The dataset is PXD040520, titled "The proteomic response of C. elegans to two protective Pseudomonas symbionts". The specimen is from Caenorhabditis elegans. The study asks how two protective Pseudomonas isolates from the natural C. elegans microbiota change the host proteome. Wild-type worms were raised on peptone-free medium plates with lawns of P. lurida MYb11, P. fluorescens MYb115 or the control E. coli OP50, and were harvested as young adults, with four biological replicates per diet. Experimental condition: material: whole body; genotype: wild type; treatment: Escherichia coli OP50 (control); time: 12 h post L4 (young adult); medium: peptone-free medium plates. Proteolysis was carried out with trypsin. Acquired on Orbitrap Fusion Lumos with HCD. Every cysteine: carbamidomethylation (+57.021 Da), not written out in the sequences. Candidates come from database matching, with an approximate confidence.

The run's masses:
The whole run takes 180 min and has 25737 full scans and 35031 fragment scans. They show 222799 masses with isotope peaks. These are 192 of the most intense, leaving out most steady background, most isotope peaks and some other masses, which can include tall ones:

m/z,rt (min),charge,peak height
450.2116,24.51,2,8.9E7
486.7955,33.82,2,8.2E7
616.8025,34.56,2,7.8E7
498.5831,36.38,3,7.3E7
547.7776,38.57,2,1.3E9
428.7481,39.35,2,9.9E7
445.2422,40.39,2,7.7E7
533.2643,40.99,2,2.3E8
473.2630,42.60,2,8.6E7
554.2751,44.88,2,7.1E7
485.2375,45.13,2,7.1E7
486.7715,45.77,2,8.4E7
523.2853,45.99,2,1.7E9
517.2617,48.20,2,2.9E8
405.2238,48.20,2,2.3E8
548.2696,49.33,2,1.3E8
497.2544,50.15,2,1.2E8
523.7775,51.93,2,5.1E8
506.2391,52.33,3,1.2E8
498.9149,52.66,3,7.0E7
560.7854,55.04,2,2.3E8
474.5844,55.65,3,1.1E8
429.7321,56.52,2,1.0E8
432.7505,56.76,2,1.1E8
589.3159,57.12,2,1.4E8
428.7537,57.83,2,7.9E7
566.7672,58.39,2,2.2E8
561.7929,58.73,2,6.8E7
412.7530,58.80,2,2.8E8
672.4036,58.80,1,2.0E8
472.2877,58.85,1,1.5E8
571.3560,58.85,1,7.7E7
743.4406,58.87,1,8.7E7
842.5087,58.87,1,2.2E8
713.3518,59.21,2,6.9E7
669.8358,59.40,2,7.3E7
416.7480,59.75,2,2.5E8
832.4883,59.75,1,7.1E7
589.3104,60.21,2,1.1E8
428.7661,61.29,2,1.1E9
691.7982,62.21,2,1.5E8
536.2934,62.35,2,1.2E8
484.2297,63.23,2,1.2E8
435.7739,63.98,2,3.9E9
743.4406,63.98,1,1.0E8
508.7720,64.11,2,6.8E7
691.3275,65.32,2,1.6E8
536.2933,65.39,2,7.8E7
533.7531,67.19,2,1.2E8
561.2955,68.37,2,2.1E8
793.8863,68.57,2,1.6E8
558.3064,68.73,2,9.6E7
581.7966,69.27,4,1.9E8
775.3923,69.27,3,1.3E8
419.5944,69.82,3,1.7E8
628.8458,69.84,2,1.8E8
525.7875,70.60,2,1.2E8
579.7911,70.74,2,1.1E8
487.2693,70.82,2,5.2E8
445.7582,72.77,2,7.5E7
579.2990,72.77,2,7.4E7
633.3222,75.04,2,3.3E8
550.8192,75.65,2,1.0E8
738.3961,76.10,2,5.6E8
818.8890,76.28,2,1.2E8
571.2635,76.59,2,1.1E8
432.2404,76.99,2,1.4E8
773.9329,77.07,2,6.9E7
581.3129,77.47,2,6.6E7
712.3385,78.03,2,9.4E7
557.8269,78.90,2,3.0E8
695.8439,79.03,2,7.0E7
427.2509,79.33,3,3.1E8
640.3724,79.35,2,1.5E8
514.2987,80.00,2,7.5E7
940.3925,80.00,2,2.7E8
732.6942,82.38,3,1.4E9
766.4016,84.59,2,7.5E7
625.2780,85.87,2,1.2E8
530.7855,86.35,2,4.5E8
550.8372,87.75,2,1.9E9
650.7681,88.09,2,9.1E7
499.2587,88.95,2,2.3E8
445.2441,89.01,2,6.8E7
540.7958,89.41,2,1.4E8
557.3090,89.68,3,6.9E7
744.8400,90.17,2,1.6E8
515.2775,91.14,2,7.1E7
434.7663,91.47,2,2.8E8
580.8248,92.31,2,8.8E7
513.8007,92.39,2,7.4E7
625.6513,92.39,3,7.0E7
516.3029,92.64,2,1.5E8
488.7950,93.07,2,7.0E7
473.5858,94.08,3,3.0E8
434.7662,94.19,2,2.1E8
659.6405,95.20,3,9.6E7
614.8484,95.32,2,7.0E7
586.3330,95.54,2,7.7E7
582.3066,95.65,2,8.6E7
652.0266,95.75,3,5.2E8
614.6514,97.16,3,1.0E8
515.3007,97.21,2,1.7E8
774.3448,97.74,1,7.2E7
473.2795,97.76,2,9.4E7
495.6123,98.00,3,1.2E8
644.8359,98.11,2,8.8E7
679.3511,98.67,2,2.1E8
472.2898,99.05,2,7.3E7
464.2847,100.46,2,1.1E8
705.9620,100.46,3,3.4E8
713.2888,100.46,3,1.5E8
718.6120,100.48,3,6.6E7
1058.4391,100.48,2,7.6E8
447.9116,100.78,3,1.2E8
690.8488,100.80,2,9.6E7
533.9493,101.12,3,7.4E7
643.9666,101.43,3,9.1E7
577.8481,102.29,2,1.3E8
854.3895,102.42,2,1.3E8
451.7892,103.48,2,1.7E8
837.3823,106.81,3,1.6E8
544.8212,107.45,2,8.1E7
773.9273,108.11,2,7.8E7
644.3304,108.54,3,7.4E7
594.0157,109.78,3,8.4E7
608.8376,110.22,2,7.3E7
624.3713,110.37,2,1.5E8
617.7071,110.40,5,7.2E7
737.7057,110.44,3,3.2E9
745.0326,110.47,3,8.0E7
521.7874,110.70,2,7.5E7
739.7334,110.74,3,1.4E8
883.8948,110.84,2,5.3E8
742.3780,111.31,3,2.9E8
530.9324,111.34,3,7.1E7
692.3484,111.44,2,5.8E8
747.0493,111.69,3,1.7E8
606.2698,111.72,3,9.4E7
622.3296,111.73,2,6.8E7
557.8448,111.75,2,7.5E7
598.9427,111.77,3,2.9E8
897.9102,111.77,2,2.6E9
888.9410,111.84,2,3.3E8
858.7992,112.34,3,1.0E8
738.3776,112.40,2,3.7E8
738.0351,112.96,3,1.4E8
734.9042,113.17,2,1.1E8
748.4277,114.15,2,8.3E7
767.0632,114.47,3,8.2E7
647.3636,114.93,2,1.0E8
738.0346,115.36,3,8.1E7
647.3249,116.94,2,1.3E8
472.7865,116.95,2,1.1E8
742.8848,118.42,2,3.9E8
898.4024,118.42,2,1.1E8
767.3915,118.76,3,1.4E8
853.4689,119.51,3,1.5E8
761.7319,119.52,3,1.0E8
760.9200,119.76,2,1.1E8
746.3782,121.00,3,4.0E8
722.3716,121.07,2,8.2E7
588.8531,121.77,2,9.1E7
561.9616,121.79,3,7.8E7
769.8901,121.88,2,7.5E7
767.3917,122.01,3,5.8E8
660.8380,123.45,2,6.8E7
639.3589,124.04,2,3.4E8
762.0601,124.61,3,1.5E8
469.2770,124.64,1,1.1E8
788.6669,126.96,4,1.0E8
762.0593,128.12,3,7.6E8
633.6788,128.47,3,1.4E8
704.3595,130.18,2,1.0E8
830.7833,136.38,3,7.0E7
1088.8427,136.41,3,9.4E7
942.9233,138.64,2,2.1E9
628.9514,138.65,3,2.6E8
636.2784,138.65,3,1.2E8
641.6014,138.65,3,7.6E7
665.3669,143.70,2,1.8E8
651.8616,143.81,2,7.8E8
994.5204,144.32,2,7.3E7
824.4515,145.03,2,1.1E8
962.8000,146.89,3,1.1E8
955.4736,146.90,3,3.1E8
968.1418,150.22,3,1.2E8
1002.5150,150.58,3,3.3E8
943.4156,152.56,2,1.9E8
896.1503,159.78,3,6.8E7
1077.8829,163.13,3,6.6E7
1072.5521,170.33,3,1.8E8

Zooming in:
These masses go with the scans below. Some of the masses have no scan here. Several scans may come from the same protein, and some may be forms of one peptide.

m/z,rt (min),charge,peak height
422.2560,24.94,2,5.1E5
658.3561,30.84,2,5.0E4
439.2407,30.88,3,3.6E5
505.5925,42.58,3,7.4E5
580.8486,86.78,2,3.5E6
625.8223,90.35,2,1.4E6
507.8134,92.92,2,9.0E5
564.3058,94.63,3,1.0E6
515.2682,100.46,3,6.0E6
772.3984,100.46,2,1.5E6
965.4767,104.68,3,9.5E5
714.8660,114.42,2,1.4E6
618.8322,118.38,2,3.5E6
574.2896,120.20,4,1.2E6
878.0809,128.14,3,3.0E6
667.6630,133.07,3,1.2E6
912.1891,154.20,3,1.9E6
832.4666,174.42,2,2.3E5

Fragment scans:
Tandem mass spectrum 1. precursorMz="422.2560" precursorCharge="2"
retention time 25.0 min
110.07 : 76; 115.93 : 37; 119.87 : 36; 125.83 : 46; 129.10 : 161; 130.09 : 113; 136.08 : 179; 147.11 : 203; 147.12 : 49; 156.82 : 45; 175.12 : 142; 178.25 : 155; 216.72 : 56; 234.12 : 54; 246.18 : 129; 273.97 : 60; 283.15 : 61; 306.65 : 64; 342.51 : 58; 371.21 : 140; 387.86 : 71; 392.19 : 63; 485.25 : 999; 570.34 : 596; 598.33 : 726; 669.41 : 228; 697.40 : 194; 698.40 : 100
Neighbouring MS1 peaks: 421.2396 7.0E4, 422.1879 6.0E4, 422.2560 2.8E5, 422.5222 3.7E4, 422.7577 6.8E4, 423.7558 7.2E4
Explained peaks: [(147.11, "y1"), (246.18, "y2"), (371.21, "b3"), (485.25, "b4"), (598.33, "b5"), (697.40, "b6"), (129.10, "y1-H2O"), (130.09, "y1-NH3"), (234.12, "b4-H2O^2"), (570.34, "a5"), (669.41, "a6")]
Ranked matches:
  RVDNIVK: 95%

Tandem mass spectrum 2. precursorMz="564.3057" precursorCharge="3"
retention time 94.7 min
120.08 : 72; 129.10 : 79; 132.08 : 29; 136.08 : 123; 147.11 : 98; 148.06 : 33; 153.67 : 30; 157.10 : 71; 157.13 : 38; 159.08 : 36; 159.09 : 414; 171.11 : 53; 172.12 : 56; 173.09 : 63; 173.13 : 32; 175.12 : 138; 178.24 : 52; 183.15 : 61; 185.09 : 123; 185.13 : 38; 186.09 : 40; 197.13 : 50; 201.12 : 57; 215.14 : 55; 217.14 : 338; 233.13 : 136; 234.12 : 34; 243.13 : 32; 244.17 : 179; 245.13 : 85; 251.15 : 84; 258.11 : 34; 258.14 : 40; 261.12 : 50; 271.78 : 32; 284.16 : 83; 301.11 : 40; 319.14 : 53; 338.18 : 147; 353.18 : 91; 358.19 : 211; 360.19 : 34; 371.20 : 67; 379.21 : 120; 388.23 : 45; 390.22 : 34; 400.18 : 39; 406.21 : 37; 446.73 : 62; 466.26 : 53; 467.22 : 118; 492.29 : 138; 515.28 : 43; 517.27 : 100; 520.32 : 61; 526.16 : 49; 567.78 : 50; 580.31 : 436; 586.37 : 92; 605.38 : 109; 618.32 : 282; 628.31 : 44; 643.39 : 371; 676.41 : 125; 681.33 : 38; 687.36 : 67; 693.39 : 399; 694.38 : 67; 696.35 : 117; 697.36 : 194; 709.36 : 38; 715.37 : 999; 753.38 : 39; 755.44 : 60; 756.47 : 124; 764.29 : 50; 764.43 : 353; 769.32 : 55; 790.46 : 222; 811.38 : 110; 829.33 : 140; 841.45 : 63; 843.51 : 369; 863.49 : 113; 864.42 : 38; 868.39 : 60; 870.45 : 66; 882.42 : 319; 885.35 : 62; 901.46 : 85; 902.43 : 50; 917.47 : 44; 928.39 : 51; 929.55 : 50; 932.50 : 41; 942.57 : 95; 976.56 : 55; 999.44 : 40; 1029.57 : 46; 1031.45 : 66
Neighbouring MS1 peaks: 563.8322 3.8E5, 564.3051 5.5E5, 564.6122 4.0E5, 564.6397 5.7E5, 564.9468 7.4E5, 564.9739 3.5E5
Explained peaks: [(175.12, "y1"), (388.23, "y3"), (517.27, "y4"), (618.32, "y5"), (715.37, "y6"), (358.19, "y6^2"), (901.46, "y7"), (251.15, "b2"), (379.21, "b3"), (492.29, "b4"), (605.38, "b5"), (676.41, "b6"), (790.46, "b7"), (709.36, "b12^2"), (697.36, "y6-H2O"), (159.09, "W immonium")]
Ranked matches:
  IHQILANWPTENVR: 99%

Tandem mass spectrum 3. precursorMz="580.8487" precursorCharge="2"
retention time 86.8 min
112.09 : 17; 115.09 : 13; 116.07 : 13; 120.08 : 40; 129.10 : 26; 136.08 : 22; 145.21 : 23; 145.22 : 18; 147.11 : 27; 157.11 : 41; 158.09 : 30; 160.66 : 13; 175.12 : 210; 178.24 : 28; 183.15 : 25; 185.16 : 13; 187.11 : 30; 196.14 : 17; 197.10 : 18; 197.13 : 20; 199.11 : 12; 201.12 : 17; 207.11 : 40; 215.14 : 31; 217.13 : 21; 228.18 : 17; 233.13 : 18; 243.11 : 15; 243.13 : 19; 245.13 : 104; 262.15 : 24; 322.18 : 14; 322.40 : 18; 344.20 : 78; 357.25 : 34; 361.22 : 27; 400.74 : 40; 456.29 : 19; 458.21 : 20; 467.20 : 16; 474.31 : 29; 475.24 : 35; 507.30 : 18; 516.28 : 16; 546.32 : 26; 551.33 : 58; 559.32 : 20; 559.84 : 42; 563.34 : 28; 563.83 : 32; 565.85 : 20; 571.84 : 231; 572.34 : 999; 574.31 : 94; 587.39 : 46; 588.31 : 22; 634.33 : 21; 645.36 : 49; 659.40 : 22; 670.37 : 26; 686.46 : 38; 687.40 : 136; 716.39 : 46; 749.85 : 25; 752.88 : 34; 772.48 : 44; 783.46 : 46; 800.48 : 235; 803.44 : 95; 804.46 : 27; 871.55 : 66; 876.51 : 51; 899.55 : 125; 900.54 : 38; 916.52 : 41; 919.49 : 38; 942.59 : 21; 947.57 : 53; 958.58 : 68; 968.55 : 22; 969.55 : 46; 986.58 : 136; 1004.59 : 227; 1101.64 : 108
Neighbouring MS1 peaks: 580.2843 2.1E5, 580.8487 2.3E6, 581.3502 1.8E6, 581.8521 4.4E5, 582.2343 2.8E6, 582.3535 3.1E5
Explained peaks: [(175.12, "y1"), (262.15, "y2"), (361.22, "y3"), (474.31, "y4"), (587.39, "y5"), (686.46, "y6"), (947.57, "y8"), (1004.59, "y9"), (475.24, "b4"), (574.31, "b5"), (687.40, "b6"), (344.20, "b6^2"), (800.48, "b7"), (400.74, "b7^2"), (899.55, "b8"), (986.58, "b9"), (157.11, "y1-H2O"), (158.09, "y1-NH3"), (245.13, "y2-NH3"), (456.29, "y4-H2O"), (197.10, "b2-NH3"), (458.21, "b4-NH3"), (670.37, "b6-NH3"), (783.46, "b7-NH3"), (969.55, "b9-NH3"), (546.32, "a5"), (659.40, "a6"), (772.48, "a7"), (871.55, "a8"), (958.58, "a9"), (571.84, "parent-H2O^2"), (572.34, "parent-NH3^2"), (187.11, "internal VS"), (112.09, "R-NH3 immonium"), (120.08, "F immonium")]
Ranked matches:
  RGFNVLLVSR: 99%

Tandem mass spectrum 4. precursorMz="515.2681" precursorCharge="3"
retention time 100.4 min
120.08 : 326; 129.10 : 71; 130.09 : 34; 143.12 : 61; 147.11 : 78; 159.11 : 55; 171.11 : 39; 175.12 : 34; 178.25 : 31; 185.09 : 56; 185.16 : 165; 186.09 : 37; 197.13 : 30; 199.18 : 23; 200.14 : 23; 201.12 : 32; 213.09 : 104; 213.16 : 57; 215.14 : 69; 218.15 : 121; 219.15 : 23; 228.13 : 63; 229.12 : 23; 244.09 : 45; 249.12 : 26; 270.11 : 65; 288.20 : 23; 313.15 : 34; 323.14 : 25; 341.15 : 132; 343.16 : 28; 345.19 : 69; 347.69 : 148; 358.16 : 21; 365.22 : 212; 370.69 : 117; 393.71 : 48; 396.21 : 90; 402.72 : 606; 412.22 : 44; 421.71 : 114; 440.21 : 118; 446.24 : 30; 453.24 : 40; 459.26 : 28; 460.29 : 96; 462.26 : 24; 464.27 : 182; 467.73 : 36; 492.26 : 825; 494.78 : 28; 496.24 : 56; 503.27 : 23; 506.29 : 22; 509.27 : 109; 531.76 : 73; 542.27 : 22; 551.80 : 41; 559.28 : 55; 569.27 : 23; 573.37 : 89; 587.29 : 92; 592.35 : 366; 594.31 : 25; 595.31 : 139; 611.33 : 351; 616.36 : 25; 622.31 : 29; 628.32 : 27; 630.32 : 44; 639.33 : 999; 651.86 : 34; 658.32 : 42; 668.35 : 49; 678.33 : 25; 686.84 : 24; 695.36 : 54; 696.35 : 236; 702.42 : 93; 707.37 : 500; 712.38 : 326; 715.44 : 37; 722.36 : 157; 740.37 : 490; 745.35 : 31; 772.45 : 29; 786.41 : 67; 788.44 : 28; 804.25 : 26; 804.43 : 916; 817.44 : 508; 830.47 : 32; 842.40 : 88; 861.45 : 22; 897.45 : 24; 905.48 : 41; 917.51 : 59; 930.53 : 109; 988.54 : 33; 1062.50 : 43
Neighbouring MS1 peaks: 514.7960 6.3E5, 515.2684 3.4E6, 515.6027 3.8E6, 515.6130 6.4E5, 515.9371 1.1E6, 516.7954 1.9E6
Explained peaks: [(147.11, "y1"), (218.15, "y2"), (365.22, "y3"), (592.35, "y6"), (707.37, "y7"), (804.43, "y8"), (402.72, "y8^2"), (905.48, "y9"), (453.24, "y9^2"), (345.19, "b3"), (492.26, "b4"), (639.33, "b5"), (740.37, "b6"), (370.69, "b6^2"), (129.10, "y1-H2O"), (130.09, "y1-NH3"), (200.14, "y2-H2O"), (201.12, "y2-NH3"), (786.41, "y8-H2O"), (393.71, "y8-H2O^2"), (622.31, "b5-NH3"), (722.36, "b6-H2O"), (467.73, "b8-H2O^2"), (496.24, "b9-H2O^2"), (1062.50, "b10-H2O"), (531.76, "b10-H2O^2"), (611.33, "a5"), (712.38, "a6"), (509.27, "parent-H2O^3"), (143.12, "internal AV-CO"), (171.11, "internal AV"), (185.09, "internal PD-CO"), (213.09, "internal PD"), (228.13, "internal GAV"), (244.09, "internal DGA"), (249.12, "internal FT"), (270.11, "internal PDG"), (341.15, "internal PDGA"), (343.16, "internal DGAV"), (440.21, "internal PDGAV"), (587.29, "internal PDGAVF"), (120.08, "F immonium")]
Ranked matches:
  RTSFFTPDGAVFAK: 99%

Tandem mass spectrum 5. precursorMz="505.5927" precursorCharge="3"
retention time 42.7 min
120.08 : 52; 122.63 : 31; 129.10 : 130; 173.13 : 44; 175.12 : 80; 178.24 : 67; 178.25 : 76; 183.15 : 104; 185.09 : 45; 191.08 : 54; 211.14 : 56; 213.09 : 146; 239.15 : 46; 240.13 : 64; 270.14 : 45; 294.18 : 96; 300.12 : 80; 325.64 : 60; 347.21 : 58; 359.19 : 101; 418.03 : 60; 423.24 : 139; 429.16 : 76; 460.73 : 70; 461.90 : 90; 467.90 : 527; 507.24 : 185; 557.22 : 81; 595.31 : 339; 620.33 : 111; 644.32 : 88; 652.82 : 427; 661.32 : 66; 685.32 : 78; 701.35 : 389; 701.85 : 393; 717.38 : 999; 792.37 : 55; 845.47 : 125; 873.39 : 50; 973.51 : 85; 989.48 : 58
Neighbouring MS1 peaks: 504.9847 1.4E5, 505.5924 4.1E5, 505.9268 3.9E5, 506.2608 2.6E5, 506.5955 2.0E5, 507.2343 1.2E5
Explained peaks: [(175.12, "y1"), (347.21, "y3"), (507.24, "y4"), (620.33, "y5"), (717.38, "y6"), (359.19, "y6^2"), (845.47, "y7"), (423.24, "y7^2"), (595.31, "y10^2"), (652.82, "y11^2"), (701.35, "y12^2"), (467.90, "y12^3"), (211.14, "b2"), (183.15, "a2"), (185.09, "internal PD-CO"), (213.09, "internal PD"), (300.12, "internal PDS"), (429.16, "internal PDSE"), (685.32, "internal PDSEQK"), (701.85, "y12^2+i")]
Ranked matches:
  LPDSEQKPLCTAR: 99%

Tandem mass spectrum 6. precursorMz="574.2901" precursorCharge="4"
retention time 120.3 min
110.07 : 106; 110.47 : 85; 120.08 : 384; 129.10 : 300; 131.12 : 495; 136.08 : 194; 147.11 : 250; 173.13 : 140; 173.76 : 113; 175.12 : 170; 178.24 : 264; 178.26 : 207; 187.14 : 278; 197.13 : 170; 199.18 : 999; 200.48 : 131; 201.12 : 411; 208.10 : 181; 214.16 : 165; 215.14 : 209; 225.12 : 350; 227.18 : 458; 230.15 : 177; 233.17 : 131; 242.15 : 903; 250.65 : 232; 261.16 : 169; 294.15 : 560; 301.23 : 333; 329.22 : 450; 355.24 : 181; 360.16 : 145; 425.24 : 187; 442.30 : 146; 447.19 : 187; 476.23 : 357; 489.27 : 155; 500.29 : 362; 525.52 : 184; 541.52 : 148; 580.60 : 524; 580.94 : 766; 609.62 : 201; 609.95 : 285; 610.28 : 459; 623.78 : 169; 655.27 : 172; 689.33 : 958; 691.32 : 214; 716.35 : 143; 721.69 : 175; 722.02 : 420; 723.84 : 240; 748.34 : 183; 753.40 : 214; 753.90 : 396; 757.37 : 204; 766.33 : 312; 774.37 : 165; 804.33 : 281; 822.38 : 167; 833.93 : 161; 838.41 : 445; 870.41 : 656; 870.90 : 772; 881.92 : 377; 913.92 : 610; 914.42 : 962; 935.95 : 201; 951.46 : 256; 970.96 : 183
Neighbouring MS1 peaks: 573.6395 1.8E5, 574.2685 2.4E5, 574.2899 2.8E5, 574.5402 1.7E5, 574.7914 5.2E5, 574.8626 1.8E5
Explained peaks: [(147.11, "y1"), (294.15, "y2"), (766.33, "y6"), (951.46, "y8"), (476.23, "y8^2"), (748.34, "y12^2"), (870.41, "y14^2"), (580.60, "y14^3"), (913.92, "y15^2"), (609.62, "y15^3"), (242.15, "b2"), (355.24, "b3"), (129.10, "y1-H2O"), (230.15, "y2-CH4SO"), (716.35, "y12-CH4SO^2"), (838.41, "y14-CH4SO^2"), (881.92, "y15-CH4SO^2"), (225.12, "b2-NH3"), (214.16, "a2"), (360.16, "internal PFD"), (447.19, "internal SPFD"), (120.08, "F immonium"), (580.94, "y14^3+i"), (609.95, "y15^3+i"), (610.28, "y15^3+2i"), (870.90, "y14^2+i"), (914.42, "y15^2+i")]
Ranked matches:
  LQLLSPFDKWDGKDLEDM(+15.99)K: 99%

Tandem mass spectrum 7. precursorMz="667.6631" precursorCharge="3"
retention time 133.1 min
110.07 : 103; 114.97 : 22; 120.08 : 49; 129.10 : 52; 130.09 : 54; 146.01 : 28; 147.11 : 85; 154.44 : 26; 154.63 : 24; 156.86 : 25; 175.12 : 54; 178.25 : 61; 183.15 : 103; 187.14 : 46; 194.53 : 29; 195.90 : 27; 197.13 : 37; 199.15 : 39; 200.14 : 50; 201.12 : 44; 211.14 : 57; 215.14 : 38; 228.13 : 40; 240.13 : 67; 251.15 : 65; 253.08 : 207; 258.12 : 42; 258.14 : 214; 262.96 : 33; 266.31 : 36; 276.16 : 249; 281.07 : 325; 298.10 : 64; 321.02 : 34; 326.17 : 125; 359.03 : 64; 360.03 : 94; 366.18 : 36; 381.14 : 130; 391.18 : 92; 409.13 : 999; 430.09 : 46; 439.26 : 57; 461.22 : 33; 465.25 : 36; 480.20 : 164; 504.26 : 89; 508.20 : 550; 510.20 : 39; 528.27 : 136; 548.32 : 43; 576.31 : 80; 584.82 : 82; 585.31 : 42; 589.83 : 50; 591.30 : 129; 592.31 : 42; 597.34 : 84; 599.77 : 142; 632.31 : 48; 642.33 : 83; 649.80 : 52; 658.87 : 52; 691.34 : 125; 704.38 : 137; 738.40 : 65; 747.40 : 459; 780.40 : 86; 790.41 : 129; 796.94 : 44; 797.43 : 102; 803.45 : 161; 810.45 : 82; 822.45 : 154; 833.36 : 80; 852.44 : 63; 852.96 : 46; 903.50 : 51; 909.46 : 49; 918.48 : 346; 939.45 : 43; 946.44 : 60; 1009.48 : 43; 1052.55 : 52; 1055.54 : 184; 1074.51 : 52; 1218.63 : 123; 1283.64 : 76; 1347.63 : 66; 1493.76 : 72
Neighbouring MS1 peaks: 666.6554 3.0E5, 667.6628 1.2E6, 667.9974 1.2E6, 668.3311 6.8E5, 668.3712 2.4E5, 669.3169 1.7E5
Explained peaks: [(147.11, "y1"), (276.16, "y2"), (391.18, "y3"), (504.26, "y4"), (591.30, "y5"), (704.38, "y6"), (803.45, "y7"), (918.48, "y8"), (1055.54, "y9"), (528.27, "y9^2"), (584.82, "y10^2"), (1283.64, "y11"), (642.33, "y11^2"), (1493.76, "y13"), (747.40, "y13^2"), (796.94, "y14^2"), (852.44, "y15^2"), (298.10, "b2"), (409.13, "b3"), (508.20, "b4"), (833.36, "b7"), (946.44, "b8"), (599.77, "b10^2"), (129.10, "y1-H2O"), (130.09, "y1-NH3"), (258.14, "y2-H2O"), (576.31, "y10-NH3^2"), (738.40, "y13-H2O^2"), (381.14, "a3"), (480.20, "a4"), (183.15, "internal PI-CO"), (197.13, "internal VP"), (201.12, "internal LS"), (211.14, "internal PI"), (251.15, "internal LH"), (326.17, "internal PID"), (366.18, "internal DLH"), (439.26, "internal PIDL"), (465.25, "internal LHDV"), (691.34, "internal PIDLHD"), (110.07, "H immonium")]
Ranked matches:
  CHQ(-17.03)VPIDLHDVLSLDEK: 75%

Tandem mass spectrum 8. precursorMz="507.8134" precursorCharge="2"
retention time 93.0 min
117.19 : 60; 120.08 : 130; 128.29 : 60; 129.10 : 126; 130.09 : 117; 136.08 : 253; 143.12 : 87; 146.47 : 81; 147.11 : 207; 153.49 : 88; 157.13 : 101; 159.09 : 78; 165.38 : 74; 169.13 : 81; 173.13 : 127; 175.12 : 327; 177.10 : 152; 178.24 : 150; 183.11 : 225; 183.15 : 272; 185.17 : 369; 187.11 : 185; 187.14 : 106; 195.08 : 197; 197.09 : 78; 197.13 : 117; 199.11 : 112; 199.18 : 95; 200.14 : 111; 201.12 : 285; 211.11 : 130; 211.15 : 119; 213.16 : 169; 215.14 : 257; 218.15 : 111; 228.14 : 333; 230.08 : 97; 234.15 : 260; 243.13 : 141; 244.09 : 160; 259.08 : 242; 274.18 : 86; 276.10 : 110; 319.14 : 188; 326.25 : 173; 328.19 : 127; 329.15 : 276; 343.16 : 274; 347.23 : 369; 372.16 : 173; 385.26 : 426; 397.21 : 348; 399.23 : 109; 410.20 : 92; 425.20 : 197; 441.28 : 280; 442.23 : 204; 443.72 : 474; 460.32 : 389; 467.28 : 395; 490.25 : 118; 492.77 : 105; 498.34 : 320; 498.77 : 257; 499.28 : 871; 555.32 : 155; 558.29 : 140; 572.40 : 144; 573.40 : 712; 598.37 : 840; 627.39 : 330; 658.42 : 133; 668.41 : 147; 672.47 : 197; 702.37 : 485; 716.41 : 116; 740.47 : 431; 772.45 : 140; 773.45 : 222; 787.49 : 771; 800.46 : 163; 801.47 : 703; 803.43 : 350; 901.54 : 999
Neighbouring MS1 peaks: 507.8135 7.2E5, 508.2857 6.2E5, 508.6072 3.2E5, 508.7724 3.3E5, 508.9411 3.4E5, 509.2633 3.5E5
Explained peaks: [(147.11, "y1"), (234.15, "y2"), (347.23, "y3"), (460.32, "y4"), (573.40, "y5"), (672.47, "y6"), (787.49, "y7"), (901.54, "y8"), (228.14, "b2"), (343.16, "b3"), (442.23, "b4"), (555.32, "b5"), (668.41, "b6"), (129.10, "y1-H2O"), (130.09, "y1-NH3"), (211.11, "b2-NH3"), (425.20, "b4-NH3"), (200.14, "a2"), (326.25, "internal VIL"), (328.19, "internal DVI"), (329.15, "internal NDV"), (441.28, "internal DVIL")]
Ranked matches:
  INDVILLSK: 99%

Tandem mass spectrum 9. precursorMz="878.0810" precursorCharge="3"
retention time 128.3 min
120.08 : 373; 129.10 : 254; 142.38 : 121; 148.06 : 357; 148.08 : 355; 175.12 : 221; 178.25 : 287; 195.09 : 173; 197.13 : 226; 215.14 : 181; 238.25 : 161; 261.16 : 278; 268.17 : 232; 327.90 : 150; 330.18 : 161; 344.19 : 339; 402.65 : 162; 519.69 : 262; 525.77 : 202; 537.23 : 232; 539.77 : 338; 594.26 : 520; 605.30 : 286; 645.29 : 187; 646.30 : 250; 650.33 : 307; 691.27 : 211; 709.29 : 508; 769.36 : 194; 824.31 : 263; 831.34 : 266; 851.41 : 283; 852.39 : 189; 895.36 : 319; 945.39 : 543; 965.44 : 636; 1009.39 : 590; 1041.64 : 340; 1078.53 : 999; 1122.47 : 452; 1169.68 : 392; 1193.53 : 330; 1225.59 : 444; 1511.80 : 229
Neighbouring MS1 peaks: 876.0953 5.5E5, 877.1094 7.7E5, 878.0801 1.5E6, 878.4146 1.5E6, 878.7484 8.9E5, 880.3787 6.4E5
Explained peaks: [(261.16, "y2"), (537.23, "y4"), (594.26, "y5"), (709.29, "y6"), (824.31, "y7"), (895.36, "y8"), (1009.39, "y9"), (1122.47, "y10"), (1193.53, "y11"), (195.09, "b2"), (650.33, "b6"), (851.41, "b8"), (965.44, "b9"), (1078.53, "b10"), (539.77, "b10^2"), (1225.59, "b11"), (129.10, "y1-H2O"), (344.19, "y3-CH4SO"), (645.29, "y6-CH4SO"), (691.27, "y6-H2O"), (945.39, "y9-CH4SO"), (197.13, "internal LT-H2O"), (215.14, "internal LT"), (120.08, "F immonium")]
Ranked matches:
  GHLDNISNNLFLTAINADN(+0.98)GEM(+15.99)NK: 99%

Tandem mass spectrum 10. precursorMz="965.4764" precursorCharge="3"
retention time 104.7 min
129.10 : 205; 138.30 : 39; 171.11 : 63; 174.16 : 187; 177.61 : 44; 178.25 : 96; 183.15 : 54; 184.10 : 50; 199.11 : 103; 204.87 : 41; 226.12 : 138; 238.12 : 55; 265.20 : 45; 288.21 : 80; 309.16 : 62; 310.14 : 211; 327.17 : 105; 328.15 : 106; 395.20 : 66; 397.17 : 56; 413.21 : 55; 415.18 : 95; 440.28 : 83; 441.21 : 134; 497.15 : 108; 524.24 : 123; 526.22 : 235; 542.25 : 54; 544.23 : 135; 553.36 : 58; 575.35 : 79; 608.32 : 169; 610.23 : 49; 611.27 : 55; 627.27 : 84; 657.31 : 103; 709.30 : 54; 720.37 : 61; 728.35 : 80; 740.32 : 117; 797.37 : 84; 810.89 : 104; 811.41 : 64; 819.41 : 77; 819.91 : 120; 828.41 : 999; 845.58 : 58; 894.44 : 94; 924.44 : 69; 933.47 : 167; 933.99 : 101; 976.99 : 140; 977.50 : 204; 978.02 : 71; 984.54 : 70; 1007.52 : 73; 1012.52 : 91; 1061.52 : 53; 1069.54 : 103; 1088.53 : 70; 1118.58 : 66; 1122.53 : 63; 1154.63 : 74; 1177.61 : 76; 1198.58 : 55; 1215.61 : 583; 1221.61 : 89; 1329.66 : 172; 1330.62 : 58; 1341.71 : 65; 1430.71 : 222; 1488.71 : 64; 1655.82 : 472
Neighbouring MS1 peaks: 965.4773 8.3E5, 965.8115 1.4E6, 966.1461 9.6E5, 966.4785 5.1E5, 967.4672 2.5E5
Explained peaks: [(440.28, "y3"), (553.36, "y4"), (1061.52, "y8"), (1215.61, "y10"), (608.32, "y10^2"), (1329.66, "y11"), (1430.71, "y12"), (1655.82, "y14"), (828.41, "y14^2"), (933.47, "y16^2"), (976.99, "y17^2"), (1012.52, "y18^2"), (413.21, "b4"), (542.25, "b5"), (129.10, "y1-H2O"), (1198.58, "y10-NH3"), (819.41, "y14-H2O^2"), (819.91, "y14-NH3^2"), (395.20, "b4-H2O"), (524.24, "b5-H2O"), (611.27, "b6-H2O"), (740.32, "b7-H2O"), (924.44, "b9-H2O"), (1221.61, "b12-H2O"), (171.11, "internal TP-CO"), (199.11, "internal TP"), (226.12, "internal PQ"), (309.16, "internal PQT-H2O"), (310.14, "internal PTE-H2O"), (327.17, "internal PQT"), (328.15, "internal PTE"), (415.18, "internal PTES"), (441.21, "internal PQTN"), (657.31, "internal PTESEL"), (977.50, "y17^2+i")]
Ranked matches:
  (+42.01)-ATPTESELASPIPQTNPGSYEELHRK: 90%

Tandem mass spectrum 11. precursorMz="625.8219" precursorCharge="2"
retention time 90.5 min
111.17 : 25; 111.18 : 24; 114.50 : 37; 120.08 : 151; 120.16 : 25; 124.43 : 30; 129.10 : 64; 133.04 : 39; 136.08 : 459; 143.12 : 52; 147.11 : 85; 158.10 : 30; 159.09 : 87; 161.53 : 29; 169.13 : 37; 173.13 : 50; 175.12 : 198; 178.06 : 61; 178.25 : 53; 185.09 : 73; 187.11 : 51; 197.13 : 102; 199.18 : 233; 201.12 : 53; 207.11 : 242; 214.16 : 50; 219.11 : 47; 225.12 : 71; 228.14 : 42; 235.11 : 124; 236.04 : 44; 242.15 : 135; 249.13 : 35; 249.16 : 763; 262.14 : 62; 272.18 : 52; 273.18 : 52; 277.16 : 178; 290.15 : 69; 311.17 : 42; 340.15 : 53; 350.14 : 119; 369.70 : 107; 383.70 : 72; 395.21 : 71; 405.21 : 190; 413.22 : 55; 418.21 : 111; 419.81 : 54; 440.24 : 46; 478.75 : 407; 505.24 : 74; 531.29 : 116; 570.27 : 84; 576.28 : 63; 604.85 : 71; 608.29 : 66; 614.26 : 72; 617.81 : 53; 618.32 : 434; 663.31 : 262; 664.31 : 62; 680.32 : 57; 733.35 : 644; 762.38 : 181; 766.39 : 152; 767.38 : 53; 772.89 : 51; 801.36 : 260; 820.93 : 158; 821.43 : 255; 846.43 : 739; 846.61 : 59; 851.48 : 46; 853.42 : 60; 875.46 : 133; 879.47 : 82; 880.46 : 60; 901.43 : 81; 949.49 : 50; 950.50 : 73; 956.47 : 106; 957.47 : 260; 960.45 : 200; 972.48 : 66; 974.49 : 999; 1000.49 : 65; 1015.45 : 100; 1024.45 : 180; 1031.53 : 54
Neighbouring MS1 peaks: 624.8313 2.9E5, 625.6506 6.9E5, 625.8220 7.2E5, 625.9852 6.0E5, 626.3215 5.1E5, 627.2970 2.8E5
Explained peaks: [(175.12, "y1"), (290.15, "y2"), (418.21, "y3"), (531.29, "y4"), (618.32, "y5"), (733.35, "y6"), (846.43, "y7"), (974.49, "y8"), (277.16, "b2"), (405.21, "b3"), (956.47, "y8-H2O"), (957.47, "y8-NH3"), (478.75, "y8-H2O^2"), (249.16, "a2"), (173.13, "internal SL-CO"), (201.12, "internal SL"), (214.16, "internal IQ-CO"), (242.15, "internal IQ"), (136.08, "Y immonium")]
Ranked matches:
  YIQLDSLQDR: 99%

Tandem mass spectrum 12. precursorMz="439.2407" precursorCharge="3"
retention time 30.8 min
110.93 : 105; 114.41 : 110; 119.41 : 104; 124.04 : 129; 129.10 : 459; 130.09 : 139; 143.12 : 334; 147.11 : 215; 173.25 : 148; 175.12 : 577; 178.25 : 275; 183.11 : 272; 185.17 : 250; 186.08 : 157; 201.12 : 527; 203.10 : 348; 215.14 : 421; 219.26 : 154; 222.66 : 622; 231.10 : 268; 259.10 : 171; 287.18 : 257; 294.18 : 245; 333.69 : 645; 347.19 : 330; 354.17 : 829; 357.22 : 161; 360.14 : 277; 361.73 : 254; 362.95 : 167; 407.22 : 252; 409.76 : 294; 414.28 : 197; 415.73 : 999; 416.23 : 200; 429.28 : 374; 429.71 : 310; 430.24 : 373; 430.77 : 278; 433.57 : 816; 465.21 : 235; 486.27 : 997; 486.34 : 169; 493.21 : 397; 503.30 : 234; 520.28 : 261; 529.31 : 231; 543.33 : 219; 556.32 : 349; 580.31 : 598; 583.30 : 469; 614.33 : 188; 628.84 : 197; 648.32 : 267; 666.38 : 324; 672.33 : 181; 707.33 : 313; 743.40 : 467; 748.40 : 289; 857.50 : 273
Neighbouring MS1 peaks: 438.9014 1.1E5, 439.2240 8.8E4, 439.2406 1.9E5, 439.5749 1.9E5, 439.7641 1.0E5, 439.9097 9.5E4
Explained peaks: [(175.12, "y1"), (222.66, "y3^2"), (287.18, "y4^2"), (415.73, "y6^2"), (580.31, "y9^2"), (486.27, "b4"), (614.33, "b5"), (556.32, "y4-NH3"), (407.22, "y6-NH3^2"), (433.57, "parent-NH3^3")]
Ranked matches:
  RLTDQEELRR: 99%

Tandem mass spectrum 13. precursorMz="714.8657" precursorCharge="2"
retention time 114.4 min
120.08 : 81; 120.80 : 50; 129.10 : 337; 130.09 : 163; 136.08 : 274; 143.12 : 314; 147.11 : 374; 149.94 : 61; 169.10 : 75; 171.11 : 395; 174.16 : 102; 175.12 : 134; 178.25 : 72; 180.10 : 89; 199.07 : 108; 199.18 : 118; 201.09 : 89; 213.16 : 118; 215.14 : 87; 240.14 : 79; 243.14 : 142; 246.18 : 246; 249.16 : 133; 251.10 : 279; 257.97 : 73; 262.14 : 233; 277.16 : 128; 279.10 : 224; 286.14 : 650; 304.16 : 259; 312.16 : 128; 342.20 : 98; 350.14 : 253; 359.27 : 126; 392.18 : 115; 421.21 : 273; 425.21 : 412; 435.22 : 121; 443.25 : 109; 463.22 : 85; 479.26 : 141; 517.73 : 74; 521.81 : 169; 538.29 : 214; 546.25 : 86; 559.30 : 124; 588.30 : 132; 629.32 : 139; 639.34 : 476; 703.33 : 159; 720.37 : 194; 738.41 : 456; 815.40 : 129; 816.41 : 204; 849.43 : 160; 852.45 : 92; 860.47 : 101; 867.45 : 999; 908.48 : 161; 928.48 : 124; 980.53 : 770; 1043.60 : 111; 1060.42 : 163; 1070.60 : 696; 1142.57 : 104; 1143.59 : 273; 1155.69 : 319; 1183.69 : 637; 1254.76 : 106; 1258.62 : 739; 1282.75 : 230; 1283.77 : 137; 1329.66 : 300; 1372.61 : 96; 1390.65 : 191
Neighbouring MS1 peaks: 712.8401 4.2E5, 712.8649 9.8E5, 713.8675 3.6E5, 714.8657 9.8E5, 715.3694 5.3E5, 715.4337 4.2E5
Explained peaks: [(147.11, "y1"), (262.14, "y2"), (425.21, "y3"), (538.29, "y4"), (639.34, "y5"), (738.41, "y6"), (867.45, "y7"), (980.53, "y8"), (1143.59, "y9"), (1258.62, "y10"), (1329.66, "y11"), (171.11, "b2"), (286.14, "b3"), (129.10, "y1-H2O"), (130.09, "y1-NH3"), (143.12, "a2"), (215.14, "internal TI"), (243.14, "internal LE"), (249.16, "internal YL-CO"), (251.10, "internal DY-CO"), (277.16, "internal YL"), (279.10, "internal DY"), (342.20, "internal LEV"), (350.14, "internal ADY"), (392.18, "internal DYL"), (443.25, "internal LEVT"), (463.22, "internal ADYL"), (136.08, "Y immonium")]
Ranked matches:
  VADYLEVTIYDK: 99%

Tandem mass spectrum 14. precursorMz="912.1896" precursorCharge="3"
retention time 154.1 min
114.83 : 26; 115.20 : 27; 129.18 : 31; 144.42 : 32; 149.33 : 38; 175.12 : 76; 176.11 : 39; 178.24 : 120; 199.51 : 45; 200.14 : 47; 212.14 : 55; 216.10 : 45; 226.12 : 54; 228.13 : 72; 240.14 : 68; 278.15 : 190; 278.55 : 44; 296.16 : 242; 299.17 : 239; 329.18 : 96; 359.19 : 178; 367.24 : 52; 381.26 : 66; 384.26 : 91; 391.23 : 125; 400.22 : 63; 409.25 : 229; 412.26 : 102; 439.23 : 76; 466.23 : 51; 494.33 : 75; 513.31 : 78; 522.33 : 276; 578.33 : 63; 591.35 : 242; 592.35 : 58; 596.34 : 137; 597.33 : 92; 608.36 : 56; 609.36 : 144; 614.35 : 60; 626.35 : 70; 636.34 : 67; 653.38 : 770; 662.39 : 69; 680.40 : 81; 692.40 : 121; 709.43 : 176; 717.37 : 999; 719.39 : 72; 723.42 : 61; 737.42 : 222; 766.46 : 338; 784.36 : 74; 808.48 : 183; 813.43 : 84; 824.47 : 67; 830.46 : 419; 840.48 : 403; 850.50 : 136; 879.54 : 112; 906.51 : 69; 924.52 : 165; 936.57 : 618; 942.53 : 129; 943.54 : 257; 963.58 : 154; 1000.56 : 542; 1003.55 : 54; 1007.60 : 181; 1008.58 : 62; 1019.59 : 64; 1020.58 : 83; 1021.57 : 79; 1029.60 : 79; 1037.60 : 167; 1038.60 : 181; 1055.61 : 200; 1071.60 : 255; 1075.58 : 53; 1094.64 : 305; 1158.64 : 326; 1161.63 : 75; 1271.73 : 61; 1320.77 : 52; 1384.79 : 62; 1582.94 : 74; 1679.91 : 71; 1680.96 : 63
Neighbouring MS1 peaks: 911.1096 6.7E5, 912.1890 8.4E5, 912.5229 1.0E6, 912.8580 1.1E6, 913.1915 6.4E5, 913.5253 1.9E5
Explained peaks: [(175.12, "y1"), (717.37, "y6"), (359.19, "y6^2"), (830.46, "y7"), (943.54, "y8"), (1000.56, "y9"), (1071.60, "y10"), (1158.64, "y11"), (1271.73, "y12"), (1384.79, "y13"), (840.48, "y16^2"), (299.17, "b3"), (412.26, "b4"), (513.31, "b5"), (614.35, "b6"), (942.53, "b9"), (1055.61, "b10"), (653.38, "y6-CH4SO"), (766.46, "y7-CH4SO"), (813.43, "y7-NH3"), (879.54, "y8-CH4SO"), (936.57, "y9-CH4SO"), (1007.60, "y10-CH4SO"), (1094.64, "y11-CH4SO"), (808.48, "y16-CH4SO^2"), (596.34, "b6-H2O"), (597.33, "b6-NH3"), (709.43, "b7-H2O"), (924.52, "b9-H2O"), (1037.60, "b10-H2O"), (1038.60, "b10-NH3"), (384.26, "a4"), (906.51, "parent-NH3^3"), (200.14, "internal NI-CO"), (216.10, "internal NT"), (226.12, "internal PQ"), (228.13, "internal NI"), (278.15, "internal PPT-H2O"), (296.16, "internal PPT"), (329.18, "internal NIT"), (400.22, "internal ANIT"), (409.25, "internal TLPP"), (522.33, "internal PPTLL"), (609.36, "internal PPTLLS")]
Ranked matches:
  LANITTINTLPPTLLSAGILPQM(+15.99)VAR: 99%

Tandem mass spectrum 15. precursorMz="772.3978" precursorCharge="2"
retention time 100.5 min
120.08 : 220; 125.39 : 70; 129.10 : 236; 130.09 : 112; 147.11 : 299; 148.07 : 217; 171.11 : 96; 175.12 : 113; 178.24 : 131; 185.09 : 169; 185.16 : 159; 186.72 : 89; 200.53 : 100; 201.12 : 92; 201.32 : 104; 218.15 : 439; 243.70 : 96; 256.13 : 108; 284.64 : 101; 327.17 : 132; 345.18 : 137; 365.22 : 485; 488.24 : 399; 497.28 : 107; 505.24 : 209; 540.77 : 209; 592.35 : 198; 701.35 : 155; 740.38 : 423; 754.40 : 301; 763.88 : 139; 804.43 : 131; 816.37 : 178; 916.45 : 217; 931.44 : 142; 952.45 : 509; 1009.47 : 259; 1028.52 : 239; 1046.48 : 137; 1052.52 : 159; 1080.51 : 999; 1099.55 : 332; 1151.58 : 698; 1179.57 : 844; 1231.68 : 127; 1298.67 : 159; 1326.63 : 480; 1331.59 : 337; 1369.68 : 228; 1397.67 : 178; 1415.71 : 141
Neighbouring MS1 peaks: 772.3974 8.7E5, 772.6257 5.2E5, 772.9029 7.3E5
Same neutral mass as scan 4, in a different charge state and at about the same time. Shared peaks include scan 4's b6, y1, y2, y3, y6 and y8.
Explained peaks: [(147.11, "y1"), (218.15, "y2"), (365.22, "y3"), (592.35, "y6"), (804.43, "y8"), (740.38, "b6"), (952.45, "b8"), (1009.47, "b9"), (505.24, "b9^2"), (1080.51, "b10"), (540.77, "b10^2"), (1179.57, "b11"), (1326.63, "b12"), (1397.67, "b13"), (129.10, "y1-H2O"), (130.09, "y1-NH3"), (201.12, "y2-NH3"), (345.18, "y7-H2O^2"), (1369.68, "y13-H2O"), (1052.52, "a10"), (1151.58, "a11"), (763.88, "parent-NH3^2"), (171.11, "internal AV"), (120.08, "F immonium")]
Ranked matches:
  RTSFFTPDGAVFAK: 99%

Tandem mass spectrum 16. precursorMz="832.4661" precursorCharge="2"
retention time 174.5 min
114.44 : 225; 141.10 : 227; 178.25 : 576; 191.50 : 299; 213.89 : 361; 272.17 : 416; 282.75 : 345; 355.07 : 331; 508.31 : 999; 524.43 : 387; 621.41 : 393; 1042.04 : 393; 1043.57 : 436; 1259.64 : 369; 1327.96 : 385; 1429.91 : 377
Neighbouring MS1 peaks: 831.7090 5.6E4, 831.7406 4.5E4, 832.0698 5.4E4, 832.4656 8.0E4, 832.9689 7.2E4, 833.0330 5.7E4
Explained peaks: [(272.17, "y2"), (508.31, "b5"), (621.41, "b6")]
Ranked matches:
  (-17.03)-QLLLGLLESLEAEPR: 60%

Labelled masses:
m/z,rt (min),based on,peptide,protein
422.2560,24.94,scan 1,RVDNIVK,rop-1
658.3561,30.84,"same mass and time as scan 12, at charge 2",RLTDQEELRR,rop-1
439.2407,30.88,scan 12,RLTDQEELRR,rop-1
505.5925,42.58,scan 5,LPDSEQKPLCTAR,Delta(24)-sterol reductase (Q9XVZ2)
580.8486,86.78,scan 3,RGFNVLLVSR,let-767
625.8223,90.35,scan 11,YIQLDSLQDR,men-1
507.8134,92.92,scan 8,INDVILLSK,wdfy-2
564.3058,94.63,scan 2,IHQILANWPTENVR,men-1
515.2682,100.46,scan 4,RTSFFTPDGAVFAK,let-767
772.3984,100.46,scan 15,RTSFFTPDGAVFAK,let-767
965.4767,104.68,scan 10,(+42.01)-ATPTESELASPIPQTNPGSYEELHRK,tomm-40
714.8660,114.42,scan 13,VADYLEVTIYDK,Delta(24)-sterol reductase (Q9XVZ2)
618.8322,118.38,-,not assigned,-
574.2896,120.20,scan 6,LQLLSPFDKWDGKDLEDM(+15.99)K,aco-2
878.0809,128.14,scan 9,GHLDNISNNLFLTAINADN(+0.98)GEM(+15.99)NK,aco-2
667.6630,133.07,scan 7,CHQ(-17.03)VPIDLHDVLSLDEK (uncertain),"Delta(24)-sterol reductase (Q9XVZ2), if the peptide is right"
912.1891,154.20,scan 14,LANITTINTLPPTLLSAGILPQM(+15.99)VAR,let-767
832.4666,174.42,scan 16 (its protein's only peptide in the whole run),(-17.03)-QLLLGLLESLEAEPR (uncertain),"ANK_REP_REGION domain-containing protein (O45398), if the peptide is right (rests on one peptide)"

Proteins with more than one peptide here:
- Scans 1 and 12: 2 peptides of RNA-binding protein RO60 (rop-1, Q27274). These scans cover residues 404-420 of its 643 residues.
- Scans 2 and 11: 2 peptides of Malic enzyme (men-1, Q9U296). These scans cover residues 108-117 and 171-184 of its 620 residues.
- Scans 3, 4, 14 and 15: 3 peptides of Very-long-chain 3-oxooacyl-coA reductase let-767 (let-767, Q09517). These scans cover residues 70-79, 154-179 and 244-257 of its 316 residues.
- Scans 5 and 13: 2 peptides of Delta(24)-sterol reductase (CELE_Y7A5A.1, Q9XVZ2). These scans cover residues 70-82 and 256-267 of its 538 residues. Scan 7 may belong here too.
- Scans 6 and 9: 2 peptides of Probable aconitate hydratase, mitochondrial (aco-2, P34455). These scans cover residues 559-577 and 602-625 of its 777 residues.